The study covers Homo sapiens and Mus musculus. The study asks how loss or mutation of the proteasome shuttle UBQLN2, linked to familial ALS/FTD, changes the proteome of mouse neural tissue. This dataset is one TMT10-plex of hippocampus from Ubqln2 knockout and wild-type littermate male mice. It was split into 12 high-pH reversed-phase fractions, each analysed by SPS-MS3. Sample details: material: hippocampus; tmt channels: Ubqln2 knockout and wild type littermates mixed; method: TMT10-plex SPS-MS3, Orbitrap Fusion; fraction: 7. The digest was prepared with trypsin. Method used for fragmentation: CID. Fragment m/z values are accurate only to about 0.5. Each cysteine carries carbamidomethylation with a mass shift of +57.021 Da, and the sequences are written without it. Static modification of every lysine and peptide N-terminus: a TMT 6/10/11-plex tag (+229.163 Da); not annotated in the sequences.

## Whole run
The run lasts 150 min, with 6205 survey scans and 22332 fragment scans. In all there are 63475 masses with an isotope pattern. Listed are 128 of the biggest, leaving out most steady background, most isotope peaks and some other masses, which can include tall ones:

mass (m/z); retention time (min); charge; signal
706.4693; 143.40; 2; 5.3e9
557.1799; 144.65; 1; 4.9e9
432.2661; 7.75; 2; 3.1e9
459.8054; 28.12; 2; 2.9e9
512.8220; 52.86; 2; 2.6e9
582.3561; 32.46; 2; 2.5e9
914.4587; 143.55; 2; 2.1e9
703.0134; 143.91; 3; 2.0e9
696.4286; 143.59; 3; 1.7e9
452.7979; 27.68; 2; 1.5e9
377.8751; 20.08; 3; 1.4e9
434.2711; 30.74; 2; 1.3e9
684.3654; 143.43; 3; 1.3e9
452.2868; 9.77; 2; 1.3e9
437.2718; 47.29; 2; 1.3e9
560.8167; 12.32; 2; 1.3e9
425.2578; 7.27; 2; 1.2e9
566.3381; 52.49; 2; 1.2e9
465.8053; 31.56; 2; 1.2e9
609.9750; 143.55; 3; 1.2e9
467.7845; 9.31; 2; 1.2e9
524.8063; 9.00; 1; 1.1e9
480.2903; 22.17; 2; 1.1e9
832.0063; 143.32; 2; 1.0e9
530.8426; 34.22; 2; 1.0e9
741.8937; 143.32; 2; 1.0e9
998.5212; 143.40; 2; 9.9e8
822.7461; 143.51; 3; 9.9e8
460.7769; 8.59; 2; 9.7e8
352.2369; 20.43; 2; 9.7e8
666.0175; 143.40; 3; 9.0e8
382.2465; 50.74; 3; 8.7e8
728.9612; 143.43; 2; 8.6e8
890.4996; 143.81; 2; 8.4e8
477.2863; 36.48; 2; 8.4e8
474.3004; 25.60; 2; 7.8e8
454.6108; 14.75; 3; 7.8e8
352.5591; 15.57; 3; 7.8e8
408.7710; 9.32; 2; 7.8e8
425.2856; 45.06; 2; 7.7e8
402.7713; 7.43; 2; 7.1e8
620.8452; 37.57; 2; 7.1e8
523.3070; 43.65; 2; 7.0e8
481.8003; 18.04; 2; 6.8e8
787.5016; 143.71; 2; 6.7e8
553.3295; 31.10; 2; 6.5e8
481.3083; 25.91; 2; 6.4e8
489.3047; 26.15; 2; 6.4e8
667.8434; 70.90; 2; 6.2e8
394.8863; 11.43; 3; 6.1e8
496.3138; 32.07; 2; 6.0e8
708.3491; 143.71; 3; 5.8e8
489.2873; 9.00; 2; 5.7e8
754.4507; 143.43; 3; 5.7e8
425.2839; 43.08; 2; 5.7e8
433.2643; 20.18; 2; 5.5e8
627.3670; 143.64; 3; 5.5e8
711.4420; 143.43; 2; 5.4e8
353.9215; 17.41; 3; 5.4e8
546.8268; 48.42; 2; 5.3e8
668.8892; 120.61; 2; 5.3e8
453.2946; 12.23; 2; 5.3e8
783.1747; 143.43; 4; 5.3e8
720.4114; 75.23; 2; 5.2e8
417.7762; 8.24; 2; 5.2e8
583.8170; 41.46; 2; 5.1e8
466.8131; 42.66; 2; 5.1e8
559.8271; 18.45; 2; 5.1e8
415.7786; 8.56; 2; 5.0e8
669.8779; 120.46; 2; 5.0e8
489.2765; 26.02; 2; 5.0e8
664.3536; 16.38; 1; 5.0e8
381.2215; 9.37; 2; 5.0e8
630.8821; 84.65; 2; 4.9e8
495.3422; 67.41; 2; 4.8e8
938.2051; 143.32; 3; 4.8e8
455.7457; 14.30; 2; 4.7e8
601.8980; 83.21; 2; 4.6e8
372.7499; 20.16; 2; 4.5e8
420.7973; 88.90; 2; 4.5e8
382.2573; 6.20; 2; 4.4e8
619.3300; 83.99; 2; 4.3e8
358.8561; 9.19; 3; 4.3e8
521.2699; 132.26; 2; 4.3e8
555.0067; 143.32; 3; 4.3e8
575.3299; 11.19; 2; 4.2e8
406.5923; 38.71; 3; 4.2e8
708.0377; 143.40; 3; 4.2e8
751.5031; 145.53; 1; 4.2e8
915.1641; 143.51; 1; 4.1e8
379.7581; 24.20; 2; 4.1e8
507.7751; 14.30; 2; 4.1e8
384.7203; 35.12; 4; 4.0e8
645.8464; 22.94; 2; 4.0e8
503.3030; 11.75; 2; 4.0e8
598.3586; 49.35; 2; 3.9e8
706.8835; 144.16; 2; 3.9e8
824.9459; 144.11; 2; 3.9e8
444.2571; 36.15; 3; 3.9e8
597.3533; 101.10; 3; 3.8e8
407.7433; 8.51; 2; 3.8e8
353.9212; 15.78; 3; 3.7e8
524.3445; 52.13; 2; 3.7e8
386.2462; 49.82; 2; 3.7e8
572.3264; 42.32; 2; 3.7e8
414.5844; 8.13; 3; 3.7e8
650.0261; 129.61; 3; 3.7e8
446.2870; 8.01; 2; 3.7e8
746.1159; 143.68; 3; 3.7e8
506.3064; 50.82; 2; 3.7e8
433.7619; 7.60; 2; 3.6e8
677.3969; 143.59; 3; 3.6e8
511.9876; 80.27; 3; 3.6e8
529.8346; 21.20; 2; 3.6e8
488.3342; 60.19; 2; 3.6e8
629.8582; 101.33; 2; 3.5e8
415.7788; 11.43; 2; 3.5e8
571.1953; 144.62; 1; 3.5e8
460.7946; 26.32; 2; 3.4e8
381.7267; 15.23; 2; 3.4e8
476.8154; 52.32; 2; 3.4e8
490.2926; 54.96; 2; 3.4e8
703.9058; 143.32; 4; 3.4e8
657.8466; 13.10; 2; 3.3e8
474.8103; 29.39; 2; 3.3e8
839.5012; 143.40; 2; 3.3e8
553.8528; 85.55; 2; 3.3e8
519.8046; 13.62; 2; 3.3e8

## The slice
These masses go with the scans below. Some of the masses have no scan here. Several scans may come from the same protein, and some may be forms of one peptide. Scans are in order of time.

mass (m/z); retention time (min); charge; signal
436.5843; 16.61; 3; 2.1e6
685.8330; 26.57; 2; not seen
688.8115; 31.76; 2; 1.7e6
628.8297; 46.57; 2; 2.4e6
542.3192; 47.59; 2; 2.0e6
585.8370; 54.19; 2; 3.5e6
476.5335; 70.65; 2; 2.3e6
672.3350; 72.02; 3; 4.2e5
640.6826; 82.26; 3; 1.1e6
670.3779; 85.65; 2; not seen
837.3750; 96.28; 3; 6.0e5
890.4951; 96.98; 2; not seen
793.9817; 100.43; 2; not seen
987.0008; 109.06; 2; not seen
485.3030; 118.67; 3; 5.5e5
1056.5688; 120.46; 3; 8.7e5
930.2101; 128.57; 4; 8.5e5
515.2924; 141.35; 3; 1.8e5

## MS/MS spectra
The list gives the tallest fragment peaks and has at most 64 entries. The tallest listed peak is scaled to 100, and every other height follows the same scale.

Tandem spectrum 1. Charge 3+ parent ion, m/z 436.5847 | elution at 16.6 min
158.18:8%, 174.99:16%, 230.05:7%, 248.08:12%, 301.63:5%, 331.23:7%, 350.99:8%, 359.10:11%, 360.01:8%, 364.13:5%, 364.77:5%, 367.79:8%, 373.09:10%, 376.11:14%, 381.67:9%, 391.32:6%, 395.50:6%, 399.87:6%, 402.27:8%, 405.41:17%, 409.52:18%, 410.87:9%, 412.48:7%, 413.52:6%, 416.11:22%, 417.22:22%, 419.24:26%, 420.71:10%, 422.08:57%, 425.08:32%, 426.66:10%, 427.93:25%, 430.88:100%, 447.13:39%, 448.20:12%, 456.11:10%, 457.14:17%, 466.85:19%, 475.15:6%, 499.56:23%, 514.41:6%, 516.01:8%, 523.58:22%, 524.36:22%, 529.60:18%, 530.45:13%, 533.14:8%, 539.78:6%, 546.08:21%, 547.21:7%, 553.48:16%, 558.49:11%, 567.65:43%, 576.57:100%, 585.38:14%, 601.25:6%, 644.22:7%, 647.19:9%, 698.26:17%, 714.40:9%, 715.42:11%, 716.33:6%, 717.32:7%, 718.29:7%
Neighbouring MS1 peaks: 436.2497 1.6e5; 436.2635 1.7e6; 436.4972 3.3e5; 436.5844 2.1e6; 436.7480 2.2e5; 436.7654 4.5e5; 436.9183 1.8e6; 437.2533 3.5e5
Fragment annotation:
174.99: y1 +R
376.11: y3 +NS
447.13: y4 +A
546.08: y5 +V
647.19: y6 +T
533.14: b2 +RF
331.23: b3 2+ +Q
381.67: b4 2+ +T
466.85: b6 2+ +VA
523.58: b7 2+ +N
567.65: b8 2+ +S
359.10: y3-NH3
422.08: b5-H2O 2+
448.20: y4 isotope
547.21: y5 isotope
Peptide matches:
- RFQTVANSR: confident

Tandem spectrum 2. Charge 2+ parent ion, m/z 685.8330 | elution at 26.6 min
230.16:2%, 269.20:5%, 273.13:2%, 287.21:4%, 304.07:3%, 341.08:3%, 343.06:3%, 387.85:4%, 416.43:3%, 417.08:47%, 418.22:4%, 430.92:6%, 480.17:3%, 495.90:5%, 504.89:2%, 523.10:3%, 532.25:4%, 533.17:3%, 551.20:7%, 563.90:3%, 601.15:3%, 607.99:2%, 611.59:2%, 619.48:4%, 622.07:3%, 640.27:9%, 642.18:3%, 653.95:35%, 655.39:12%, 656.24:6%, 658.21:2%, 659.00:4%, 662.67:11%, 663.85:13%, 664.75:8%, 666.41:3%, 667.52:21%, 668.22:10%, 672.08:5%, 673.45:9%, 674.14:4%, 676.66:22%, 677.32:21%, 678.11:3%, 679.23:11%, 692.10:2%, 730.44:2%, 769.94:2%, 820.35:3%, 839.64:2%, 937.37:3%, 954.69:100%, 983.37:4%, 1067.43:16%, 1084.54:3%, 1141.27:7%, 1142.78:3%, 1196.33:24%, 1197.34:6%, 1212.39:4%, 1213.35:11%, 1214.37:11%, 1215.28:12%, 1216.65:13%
Fragment annotation:
304.07: y2 +ER
417.08: y3 +L
532.25: y4 +D
820.35: y6 +QC
983.37: y7 +Y
551.20: b3 +GTY
679.23: b4 +Q
1067.43: b7 +CDL
1196.33: b8 +E
674.14: y5-H2O
937.37: b6-NH3
676.66: precursor-H2O 2+
418.22: y3 isotope
1197.34: b8 isotope
Peptide matches:
- GTYQCDLER: confident

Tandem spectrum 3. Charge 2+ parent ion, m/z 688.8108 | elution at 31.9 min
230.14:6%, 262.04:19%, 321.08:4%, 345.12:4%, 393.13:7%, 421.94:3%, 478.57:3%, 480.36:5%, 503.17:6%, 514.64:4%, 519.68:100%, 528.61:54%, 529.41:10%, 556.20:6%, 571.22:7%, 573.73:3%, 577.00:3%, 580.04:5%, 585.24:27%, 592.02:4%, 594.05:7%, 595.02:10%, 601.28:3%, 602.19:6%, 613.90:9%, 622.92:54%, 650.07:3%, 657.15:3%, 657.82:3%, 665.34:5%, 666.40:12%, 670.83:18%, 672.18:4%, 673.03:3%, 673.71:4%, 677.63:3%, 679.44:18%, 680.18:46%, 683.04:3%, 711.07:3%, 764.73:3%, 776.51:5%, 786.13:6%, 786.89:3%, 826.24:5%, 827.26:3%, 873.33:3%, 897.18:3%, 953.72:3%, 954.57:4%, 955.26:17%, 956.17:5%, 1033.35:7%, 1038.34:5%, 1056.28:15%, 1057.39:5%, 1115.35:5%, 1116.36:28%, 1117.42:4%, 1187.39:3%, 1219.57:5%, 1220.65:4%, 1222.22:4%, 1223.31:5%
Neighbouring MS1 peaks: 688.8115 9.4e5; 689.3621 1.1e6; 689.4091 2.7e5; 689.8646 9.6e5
Fragment annotation:
321.08: y3 +MGN
421.94: y4 +T
711.07: y6 +CE
897.18: y8 +DA
595.02: b3 +HLD
666.40: b4 +A
826.24: b5 +C
955.26: b6 +E
1056.28: b7 +T
528.61: b7 2+
1187.39: b8 +M
622.92: b9 2+ +G
1038.34: b7-H2O
519.68: b7-H2O 2+
585.24: b8-H2O 2+
613.90: b9-H2O 2+
679.44: precursor-H2O 2+
827.26: b5 isotope
956.17: b6 isotope
1057.39: b7 isotope
Peptide matches:
- HLDACETMGN: confident

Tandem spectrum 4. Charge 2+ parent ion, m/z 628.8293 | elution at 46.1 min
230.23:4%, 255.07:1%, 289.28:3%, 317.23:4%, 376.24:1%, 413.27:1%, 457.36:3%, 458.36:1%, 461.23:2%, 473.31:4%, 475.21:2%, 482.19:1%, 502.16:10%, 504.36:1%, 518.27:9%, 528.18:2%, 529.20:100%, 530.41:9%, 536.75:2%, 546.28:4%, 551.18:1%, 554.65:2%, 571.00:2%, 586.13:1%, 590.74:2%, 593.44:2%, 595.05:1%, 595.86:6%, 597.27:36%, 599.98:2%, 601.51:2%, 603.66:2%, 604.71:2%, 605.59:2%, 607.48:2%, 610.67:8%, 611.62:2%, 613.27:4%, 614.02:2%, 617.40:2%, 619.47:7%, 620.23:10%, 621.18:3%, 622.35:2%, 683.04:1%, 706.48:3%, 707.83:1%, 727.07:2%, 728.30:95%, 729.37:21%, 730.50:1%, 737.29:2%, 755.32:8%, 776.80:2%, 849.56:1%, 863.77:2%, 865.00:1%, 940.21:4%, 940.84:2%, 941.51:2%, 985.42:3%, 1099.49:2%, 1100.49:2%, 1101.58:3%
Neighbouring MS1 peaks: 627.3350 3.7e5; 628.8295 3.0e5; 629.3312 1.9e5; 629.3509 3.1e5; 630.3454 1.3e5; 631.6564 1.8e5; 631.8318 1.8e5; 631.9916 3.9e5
Fragment annotation:
502.16: y4
728.30: y6 +PE
317.23: b1 +S
529.20: b3 +PD
755.32: b5 +PE
985.42: b7 +MV
613.27: y5-H2O
289.28: a1
729.37: y6 isotope
Peptide matches:
- SPDPEMVPR: likely

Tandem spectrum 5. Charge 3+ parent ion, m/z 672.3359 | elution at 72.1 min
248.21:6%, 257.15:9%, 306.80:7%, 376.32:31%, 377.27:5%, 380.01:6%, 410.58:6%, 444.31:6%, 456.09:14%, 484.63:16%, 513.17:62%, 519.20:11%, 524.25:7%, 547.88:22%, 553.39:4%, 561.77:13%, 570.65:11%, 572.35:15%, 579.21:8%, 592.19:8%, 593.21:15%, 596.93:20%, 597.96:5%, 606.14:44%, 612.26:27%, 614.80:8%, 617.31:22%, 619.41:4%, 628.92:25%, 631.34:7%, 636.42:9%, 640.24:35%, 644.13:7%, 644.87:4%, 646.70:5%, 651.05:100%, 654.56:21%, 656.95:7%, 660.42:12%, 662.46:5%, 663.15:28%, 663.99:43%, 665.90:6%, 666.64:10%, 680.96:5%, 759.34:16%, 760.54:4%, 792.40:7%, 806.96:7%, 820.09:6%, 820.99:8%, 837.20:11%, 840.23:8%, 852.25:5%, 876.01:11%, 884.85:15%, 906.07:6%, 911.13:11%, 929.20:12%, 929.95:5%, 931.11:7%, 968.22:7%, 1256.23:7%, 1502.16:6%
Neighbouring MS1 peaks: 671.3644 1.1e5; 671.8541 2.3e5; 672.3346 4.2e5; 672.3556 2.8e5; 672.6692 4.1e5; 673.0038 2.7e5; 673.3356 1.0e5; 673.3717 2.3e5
Fragment annotation:
376.32: y1 +K
513.17: y2 +H
257.15: y2 2+
612.26: y3 +V
306.80: y3 2+
759.34: y4 +F
444.31: y6 2+ +GA
524.25: y7 2+ +C
579.21: b3 +DAY
840.23: b5 +TC
456.09: b6 2+ +A
968.22: b7 +G
484.63: b7 2+
593.21: b9 2+ +CG
628.92: b10 2+ +A
663.15: b4-NH3
377.27: y1 isotope
760.54: y4 isotope
Peptide matches:
- DAYTCAGCGAFVHK: confident

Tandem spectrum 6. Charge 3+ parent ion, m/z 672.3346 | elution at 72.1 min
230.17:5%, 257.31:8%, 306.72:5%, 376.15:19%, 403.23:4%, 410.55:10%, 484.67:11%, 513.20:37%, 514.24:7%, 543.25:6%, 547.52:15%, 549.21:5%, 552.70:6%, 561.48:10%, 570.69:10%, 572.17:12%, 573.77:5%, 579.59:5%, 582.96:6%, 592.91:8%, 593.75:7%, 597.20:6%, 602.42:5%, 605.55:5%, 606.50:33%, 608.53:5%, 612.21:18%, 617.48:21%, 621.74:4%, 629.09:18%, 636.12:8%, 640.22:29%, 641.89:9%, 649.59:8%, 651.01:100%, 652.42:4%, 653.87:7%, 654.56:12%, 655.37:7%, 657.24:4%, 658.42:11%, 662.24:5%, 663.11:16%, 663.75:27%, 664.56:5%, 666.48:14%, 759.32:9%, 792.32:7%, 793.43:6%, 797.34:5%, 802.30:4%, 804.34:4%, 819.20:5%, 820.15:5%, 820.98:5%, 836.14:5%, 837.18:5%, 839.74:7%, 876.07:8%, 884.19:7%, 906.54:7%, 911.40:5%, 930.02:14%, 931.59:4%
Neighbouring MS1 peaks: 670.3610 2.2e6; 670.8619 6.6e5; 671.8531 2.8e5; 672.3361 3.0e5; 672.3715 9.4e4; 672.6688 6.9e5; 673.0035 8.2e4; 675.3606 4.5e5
The same precursor as scan 5 and at about the same time. Shared peaks include that scan's b7 2+, b10 2+, y1, y2, y3 and y4.
Fragment annotation:
376.15: y1 +K
513.20: y2 +H
612.21: y3 +V
759.32: y4 +F
552.70: y8 2+
911.40: b6
484.67: b7 2+ +G
629.09: b10 2+ +CGA
662.24: b4-H2O
666.48: precursor-H2O 3+
514.24: y2 isotope
Peptide matches:
- DAYTCAGCGAFVHK: confident

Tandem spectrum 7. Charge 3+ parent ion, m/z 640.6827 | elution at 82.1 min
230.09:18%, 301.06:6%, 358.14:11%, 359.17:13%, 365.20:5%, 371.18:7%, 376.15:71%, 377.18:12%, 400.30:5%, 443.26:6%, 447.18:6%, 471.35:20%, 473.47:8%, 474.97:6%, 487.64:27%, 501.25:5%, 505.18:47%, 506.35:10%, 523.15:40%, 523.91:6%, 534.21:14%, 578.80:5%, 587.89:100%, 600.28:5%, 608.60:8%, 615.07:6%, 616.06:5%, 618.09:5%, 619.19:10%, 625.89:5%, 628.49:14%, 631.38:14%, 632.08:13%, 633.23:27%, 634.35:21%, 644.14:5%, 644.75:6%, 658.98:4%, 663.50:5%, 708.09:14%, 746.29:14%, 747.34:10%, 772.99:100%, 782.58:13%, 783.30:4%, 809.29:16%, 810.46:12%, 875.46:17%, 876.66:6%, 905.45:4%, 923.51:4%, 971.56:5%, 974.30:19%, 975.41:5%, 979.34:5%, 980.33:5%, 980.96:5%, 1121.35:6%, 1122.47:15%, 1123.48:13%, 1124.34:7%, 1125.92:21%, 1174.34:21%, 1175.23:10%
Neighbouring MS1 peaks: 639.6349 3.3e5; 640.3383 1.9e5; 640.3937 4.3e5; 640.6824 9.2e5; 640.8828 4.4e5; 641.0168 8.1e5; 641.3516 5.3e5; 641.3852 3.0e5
Fragment annotation:
376.15: y1 +K
505.18: y2 +E
633.23: y3 +Q
746.29: y4 +L
875.46: y5 +E
400.30: b2 +VA
501.25: b3 +T
974.30: b8
487.64: b8 2+
1174.34: b10 +AE
587.89: b10 2+
644.14: b11 2+ +L
708.09: b12 2+ +Q
772.99: b13 2+ +E
358.14: y1-H2O
359.17: y1-NH3
578.80: b10-H2O 2+
301.06: a1
523.15: y7 2+ or b9 2+
377.18: y1 isotope
506.35: y2 isotope
876.66: y5 isotope
975.41: b8 isotope
1175.23: b10 isotope
Peptide matches:
- VATSDGDVAELQEK: confident

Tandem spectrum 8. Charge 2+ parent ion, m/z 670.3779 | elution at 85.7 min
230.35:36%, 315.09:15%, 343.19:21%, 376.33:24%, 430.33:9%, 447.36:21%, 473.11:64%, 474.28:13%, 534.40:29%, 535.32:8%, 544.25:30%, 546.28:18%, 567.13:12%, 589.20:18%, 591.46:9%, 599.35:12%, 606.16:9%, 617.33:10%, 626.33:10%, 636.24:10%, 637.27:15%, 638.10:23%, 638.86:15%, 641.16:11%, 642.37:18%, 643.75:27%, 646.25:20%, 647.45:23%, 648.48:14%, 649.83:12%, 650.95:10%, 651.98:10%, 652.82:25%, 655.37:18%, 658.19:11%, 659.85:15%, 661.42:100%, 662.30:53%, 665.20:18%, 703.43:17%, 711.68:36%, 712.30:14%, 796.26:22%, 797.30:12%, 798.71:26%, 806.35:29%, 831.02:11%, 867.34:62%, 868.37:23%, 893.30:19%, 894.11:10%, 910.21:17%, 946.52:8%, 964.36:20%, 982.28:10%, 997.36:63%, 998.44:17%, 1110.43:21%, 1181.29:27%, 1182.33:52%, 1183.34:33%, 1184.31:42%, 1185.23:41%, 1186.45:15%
Fragment annotation:
376.33: y1 +K
447.36: y2 +A
534.40: y3 +S
665.20: y4 +M
796.26: y5 +M
997.36: y7 +SN
343.19: b1 +L
430.33: b2 +S
544.25: b3 +N
806.35: b5 +MM
893.30: b6 +S
964.36: b7 +A
658.19: b4-NH3
946.52: b7-H2O
315.09: a1
661.42: precursor-H2O 2+
535.32: y3 isotope
797.30: y5 isotope
894.11: b6 isotope
998.44: y7 isotope
Peptide matches:
- LSNMMSAK: confident

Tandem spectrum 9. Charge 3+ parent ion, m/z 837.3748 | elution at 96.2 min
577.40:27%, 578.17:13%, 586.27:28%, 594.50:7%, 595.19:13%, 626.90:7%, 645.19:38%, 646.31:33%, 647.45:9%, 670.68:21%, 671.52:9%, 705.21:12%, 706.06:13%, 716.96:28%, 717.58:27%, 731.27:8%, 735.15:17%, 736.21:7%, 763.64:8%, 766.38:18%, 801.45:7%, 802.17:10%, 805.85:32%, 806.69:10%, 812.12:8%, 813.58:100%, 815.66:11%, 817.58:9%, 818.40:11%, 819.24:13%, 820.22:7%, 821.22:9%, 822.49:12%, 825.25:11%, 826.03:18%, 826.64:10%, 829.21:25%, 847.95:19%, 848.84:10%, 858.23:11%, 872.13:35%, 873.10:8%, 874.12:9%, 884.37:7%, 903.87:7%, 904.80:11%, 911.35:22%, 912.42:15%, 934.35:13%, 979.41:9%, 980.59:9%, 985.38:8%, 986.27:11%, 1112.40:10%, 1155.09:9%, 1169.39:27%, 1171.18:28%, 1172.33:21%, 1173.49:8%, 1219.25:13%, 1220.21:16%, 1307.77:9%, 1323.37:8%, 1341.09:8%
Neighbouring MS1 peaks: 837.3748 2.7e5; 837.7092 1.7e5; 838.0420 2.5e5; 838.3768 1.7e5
Fragment annotation:
705.21: y5
818.40: y6 +I
626.90: y9 2+ +CNC
763.64: y11 2+ +WS
645.19: b4
985.38: b7 +PEN
903.87: b13 2+
801.45: y6-NH3
Peptide matches:
- ESAQPENWSCNCIQCELR: probable

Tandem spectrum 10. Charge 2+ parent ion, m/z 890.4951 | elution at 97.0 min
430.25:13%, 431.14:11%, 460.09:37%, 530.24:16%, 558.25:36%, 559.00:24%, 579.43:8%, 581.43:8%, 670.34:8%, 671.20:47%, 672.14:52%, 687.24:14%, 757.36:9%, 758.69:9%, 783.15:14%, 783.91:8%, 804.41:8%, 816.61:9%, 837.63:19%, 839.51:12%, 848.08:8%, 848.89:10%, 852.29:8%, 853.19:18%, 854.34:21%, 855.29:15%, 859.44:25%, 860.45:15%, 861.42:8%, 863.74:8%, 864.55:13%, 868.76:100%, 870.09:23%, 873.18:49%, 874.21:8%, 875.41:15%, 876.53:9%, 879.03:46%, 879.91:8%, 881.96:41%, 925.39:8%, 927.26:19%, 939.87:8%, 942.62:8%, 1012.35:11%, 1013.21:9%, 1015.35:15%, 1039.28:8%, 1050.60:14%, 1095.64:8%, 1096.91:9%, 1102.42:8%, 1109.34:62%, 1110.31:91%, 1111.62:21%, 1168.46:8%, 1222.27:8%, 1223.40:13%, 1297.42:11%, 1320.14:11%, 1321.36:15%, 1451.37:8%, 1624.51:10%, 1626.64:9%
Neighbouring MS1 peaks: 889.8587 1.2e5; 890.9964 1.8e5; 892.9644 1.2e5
Fragment annotation:
460.09: y4
757.36: y7 +APE
854.34: y8 +P
1012.35: y10 +AS
1109.34: y11 +P
430.25: b2 +SL
558.25: b3 +Q
671.20: b4 +L
839.51: b6 +PA
530.24: a3
1013.21: y10 isotope
Peptide matches:
- SLQLPASPAPEPSTR: confident

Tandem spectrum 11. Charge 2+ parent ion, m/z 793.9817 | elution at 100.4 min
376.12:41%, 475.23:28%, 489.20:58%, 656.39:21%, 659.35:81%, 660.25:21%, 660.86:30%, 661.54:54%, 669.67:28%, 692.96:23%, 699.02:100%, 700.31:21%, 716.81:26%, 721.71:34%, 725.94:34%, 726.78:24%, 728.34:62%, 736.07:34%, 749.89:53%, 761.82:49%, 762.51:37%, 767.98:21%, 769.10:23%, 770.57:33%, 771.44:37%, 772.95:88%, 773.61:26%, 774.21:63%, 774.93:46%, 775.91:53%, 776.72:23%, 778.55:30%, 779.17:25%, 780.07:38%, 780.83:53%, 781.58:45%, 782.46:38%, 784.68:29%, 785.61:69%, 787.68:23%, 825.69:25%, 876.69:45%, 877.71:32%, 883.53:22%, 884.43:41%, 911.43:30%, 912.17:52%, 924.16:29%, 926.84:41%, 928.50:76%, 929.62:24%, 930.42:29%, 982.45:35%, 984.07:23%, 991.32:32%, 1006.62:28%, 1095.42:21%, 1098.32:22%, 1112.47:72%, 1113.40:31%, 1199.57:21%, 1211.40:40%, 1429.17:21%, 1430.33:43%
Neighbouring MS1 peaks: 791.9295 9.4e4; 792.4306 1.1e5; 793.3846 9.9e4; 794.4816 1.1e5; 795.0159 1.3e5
Fragment annotation:
376.12: y1 +K
489.20: y2 +L
659.35: y4 +AV
774.21: y5 +D
1112.47: y8 +PIQ
1199.57: y9 +S
475.23: b3 +SAS
928.50: b7
1098.32: b9 +AV
1211.40: b10 +L
911.43: b7-NH3
784.68: precursor-H2O 2+
660.25: y4 isotope
929.62: b7 isotope
1113.40: y8 isotope
Peptide matches:
- SASPIQDAVLK: confident

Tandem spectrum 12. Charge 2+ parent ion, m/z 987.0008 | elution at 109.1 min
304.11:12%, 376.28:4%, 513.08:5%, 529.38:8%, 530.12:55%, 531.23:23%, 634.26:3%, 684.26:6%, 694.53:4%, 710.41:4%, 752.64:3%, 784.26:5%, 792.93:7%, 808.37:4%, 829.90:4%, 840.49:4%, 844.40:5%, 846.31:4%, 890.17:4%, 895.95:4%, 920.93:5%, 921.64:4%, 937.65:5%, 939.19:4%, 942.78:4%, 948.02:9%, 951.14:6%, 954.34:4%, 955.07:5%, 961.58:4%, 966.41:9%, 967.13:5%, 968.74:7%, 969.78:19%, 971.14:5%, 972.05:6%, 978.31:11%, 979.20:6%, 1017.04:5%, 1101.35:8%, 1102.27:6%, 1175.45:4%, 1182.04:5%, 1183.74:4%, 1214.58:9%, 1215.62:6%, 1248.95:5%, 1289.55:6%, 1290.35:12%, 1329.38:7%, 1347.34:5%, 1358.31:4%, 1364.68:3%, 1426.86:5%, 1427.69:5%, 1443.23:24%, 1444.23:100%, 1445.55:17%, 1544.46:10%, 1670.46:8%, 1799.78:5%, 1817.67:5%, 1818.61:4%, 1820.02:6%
Fragment annotation:
304.11: y2 +ER
530.12: y4 +PE
1444.23: y13
529.38: b3 +SIV
844.40: b6 +SNN
1101.35: b8 +WA
1214.58: b9 +L
513.08: y4-NH3
684.26: y6-H2O
531.23: y4 isotope
1102.27: b8 isotope
1215.62: b9 isotope
Peptide matches:
- SIVSNNWALGGDPEER: probable

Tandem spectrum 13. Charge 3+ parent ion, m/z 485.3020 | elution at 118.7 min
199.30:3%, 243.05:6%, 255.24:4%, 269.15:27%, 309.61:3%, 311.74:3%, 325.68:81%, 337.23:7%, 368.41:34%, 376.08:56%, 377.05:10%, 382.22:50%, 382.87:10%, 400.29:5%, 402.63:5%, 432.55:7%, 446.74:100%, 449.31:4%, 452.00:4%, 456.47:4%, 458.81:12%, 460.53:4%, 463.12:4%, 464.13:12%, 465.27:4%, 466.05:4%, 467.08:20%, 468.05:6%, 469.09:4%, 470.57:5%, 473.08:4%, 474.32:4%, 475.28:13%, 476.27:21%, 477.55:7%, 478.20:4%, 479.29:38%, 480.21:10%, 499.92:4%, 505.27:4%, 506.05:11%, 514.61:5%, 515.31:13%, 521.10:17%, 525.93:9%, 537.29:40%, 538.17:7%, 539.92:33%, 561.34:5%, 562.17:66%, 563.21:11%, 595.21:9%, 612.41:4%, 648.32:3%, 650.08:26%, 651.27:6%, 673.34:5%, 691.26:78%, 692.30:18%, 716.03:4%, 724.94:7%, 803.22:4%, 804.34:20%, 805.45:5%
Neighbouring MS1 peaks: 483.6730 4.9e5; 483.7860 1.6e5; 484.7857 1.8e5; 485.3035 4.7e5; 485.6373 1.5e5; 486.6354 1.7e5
Fragment annotation:
376.08: y1 +K
562.17: y2 +W
691.26: y3 +E
804.34: y4 +I
402.63: y4 2+
537.29: b3 +VAH
269.15: b3 2+
325.68: b4 2+ +L
382.22: b5 2+ +I
446.74: b6 2+ +E
539.92: b7 2+ +W
479.29: precursor-H2O 3+
377.05: y1 isotope
538.17: b3 isotope
692.30: y3 isotope
805.45: y4 isotope
Peptide matches:
- VAHLIEWK: confident

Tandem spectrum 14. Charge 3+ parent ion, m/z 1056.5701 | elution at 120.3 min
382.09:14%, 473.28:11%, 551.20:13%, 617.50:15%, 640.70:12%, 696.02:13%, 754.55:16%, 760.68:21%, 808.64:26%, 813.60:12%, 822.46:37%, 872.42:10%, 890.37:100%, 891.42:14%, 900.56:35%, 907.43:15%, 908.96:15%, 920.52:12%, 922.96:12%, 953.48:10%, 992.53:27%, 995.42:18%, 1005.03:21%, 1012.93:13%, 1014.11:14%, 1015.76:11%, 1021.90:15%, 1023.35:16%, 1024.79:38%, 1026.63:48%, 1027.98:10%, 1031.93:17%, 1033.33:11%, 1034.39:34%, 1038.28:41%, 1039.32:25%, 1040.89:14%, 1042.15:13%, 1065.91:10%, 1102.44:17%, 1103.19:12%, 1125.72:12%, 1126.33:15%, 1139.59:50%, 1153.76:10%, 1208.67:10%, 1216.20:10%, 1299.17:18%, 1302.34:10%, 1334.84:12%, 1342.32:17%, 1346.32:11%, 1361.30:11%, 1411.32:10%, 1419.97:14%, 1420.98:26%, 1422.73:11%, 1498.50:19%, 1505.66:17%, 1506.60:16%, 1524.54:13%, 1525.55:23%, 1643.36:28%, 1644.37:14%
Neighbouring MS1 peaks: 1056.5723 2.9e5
Fragment annotation:
890.37: y9
1102.44: y11 +PD
822.46: y14 2+ +PSK
1125.72: y20 2+
473.28: b3 +VGS
1139.59: b19 2+
872.42: y9-H2O
900.56: b8-H2O
1024.79: b17-H2O 2+
891.42: y9 isotope
Peptide matches:
- VGSSTVSAPGPELLPSKPDGSQGGELSR: probable

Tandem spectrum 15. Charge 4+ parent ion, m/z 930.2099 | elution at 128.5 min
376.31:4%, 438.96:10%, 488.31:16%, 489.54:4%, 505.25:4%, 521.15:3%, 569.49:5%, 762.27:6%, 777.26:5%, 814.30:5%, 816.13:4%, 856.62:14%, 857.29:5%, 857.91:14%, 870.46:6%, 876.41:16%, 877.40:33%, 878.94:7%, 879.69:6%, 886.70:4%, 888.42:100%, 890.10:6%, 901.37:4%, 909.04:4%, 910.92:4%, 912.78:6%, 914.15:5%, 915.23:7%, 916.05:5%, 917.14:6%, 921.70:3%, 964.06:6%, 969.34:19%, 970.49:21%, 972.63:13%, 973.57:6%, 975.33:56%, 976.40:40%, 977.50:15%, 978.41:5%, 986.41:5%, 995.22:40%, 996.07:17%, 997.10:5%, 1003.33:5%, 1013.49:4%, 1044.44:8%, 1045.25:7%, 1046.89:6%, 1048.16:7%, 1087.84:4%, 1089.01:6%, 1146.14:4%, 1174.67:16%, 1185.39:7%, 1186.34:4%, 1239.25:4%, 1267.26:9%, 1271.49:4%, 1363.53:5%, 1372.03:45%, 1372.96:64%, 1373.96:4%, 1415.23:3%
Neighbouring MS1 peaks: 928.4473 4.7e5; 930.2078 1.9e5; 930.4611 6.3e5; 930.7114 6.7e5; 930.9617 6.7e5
Fragment annotation:
505.25: y2 +EK
762.27: y4 +EQ
1003.33: y6 +LQ
888.42: y13 2+
995.22: y15 2+ +DV
1267.26: y21 2+
1372.03: y23 2+ +PI
777.26: b5
876.41: b6 +V
438.96: b6 2+
975.33: b7 +V
972.63: b17 2+
856.62: b15-H2O 2+
488.31: b7 2+ or y2-NH3
976.40: b7 isotope
Peptide matches:
- SSMQNVVPIGEGDSVDVPQDSESQLQEQEK: probable

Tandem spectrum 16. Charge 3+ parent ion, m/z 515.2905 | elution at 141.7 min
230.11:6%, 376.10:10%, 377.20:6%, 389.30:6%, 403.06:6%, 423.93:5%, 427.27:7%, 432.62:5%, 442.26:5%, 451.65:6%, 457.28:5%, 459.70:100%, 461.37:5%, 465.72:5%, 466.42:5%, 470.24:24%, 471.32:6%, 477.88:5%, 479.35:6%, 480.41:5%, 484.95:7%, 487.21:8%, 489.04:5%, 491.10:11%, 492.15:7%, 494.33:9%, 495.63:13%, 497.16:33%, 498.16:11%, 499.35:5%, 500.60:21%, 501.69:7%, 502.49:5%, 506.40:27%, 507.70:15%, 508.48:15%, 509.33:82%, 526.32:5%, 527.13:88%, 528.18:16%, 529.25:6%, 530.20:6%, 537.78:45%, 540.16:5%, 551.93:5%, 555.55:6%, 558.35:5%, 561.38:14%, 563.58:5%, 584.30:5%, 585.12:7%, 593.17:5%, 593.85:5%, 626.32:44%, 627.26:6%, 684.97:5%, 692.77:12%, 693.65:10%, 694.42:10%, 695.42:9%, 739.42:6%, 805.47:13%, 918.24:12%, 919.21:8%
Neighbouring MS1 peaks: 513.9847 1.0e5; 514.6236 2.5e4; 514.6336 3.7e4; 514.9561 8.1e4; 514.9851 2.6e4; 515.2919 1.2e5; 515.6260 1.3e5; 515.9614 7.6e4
Fragment annotation:
470.24: y4
527.13: y5 +G
626.32: y6 +V
739.42: y7 +L
427.27: y8 2+ +N
805.47: b5
918.24: b6 +L
459.70: b6 2+
537.78: b8 2+ +VG
487.21: b3-H2O
471.32: y4 isotope
528.18: y5 isotope
627.26: y6 isotope
919.21: b6 isotope
Peptide matches:
- SMGWNLVGPVVR: probable

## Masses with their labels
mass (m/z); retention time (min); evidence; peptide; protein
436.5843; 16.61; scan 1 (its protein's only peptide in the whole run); RFQTVANSR; Pcdh10 (rests on one peptide)
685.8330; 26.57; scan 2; GTYQCDLER; Akap13
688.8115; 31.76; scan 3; HLDACETMGN; Atp2b1 (or a close relative)
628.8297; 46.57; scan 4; SPDPEMVPR (uncertain); Sec16a (or a close relative), if the peptide is right
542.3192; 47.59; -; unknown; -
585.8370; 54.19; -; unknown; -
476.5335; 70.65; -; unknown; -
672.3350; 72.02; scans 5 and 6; DAYTCAGCGAFVHK; Akap13
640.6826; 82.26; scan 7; VATSDGDVAELQEK; Mprip
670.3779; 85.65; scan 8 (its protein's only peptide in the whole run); LSNMMSAK; Sgpl1 (rests on one peptide)
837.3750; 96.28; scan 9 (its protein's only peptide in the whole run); ESAQPENWSCNCIQCELR; Gprasp1 (rests on one peptide)
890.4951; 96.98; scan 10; SLQLPASPAPEPSTR; Plekha6
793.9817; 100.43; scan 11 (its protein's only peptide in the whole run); SASPIQDAVLK; Galnt17 (rests on one peptide)
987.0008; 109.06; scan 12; SIVSNNWALGGDPEER; Sec16a (or a close relative)
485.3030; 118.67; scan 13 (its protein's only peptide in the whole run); VAHLIEWK; Fam131a (or a close relative) (rests on one peptide)
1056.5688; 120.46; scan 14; VGSSTVSAPGPELLPSKPDGSQGGELSR; Sec16a
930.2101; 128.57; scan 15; SSMQNVVPIGEGDSVDVPQDSESQLQEQEK; Plekha6
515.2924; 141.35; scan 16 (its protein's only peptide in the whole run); SMGWNLVGPVVR; Glmn (rests on one peptide)

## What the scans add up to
- Scans 2, 5 and 6: 2 peptides of A-kinase anchor protein 13 (Akap13, E9Q394). These scans cover residues 1779-1792 and 2609-2617 of its 2776 residues.
- Scans 10 and 15: 2 peptides of Pleckstrin homology domain-containing family A member 6 (Plekha6, Q7TQG1). These scans cover residues 967-981 and 1086-1115 of its 1173 residues.
- Scans 12 and 14: 2 peptides of Isoform 2 of Protein transport protein Sec16A (Sec16a, E9QAT4-2). These scans cover residues 891-906 and 2285-2312 of its 2377 residues. 1 of the peptides could also come from a close relative. Scan 4 may belong here too.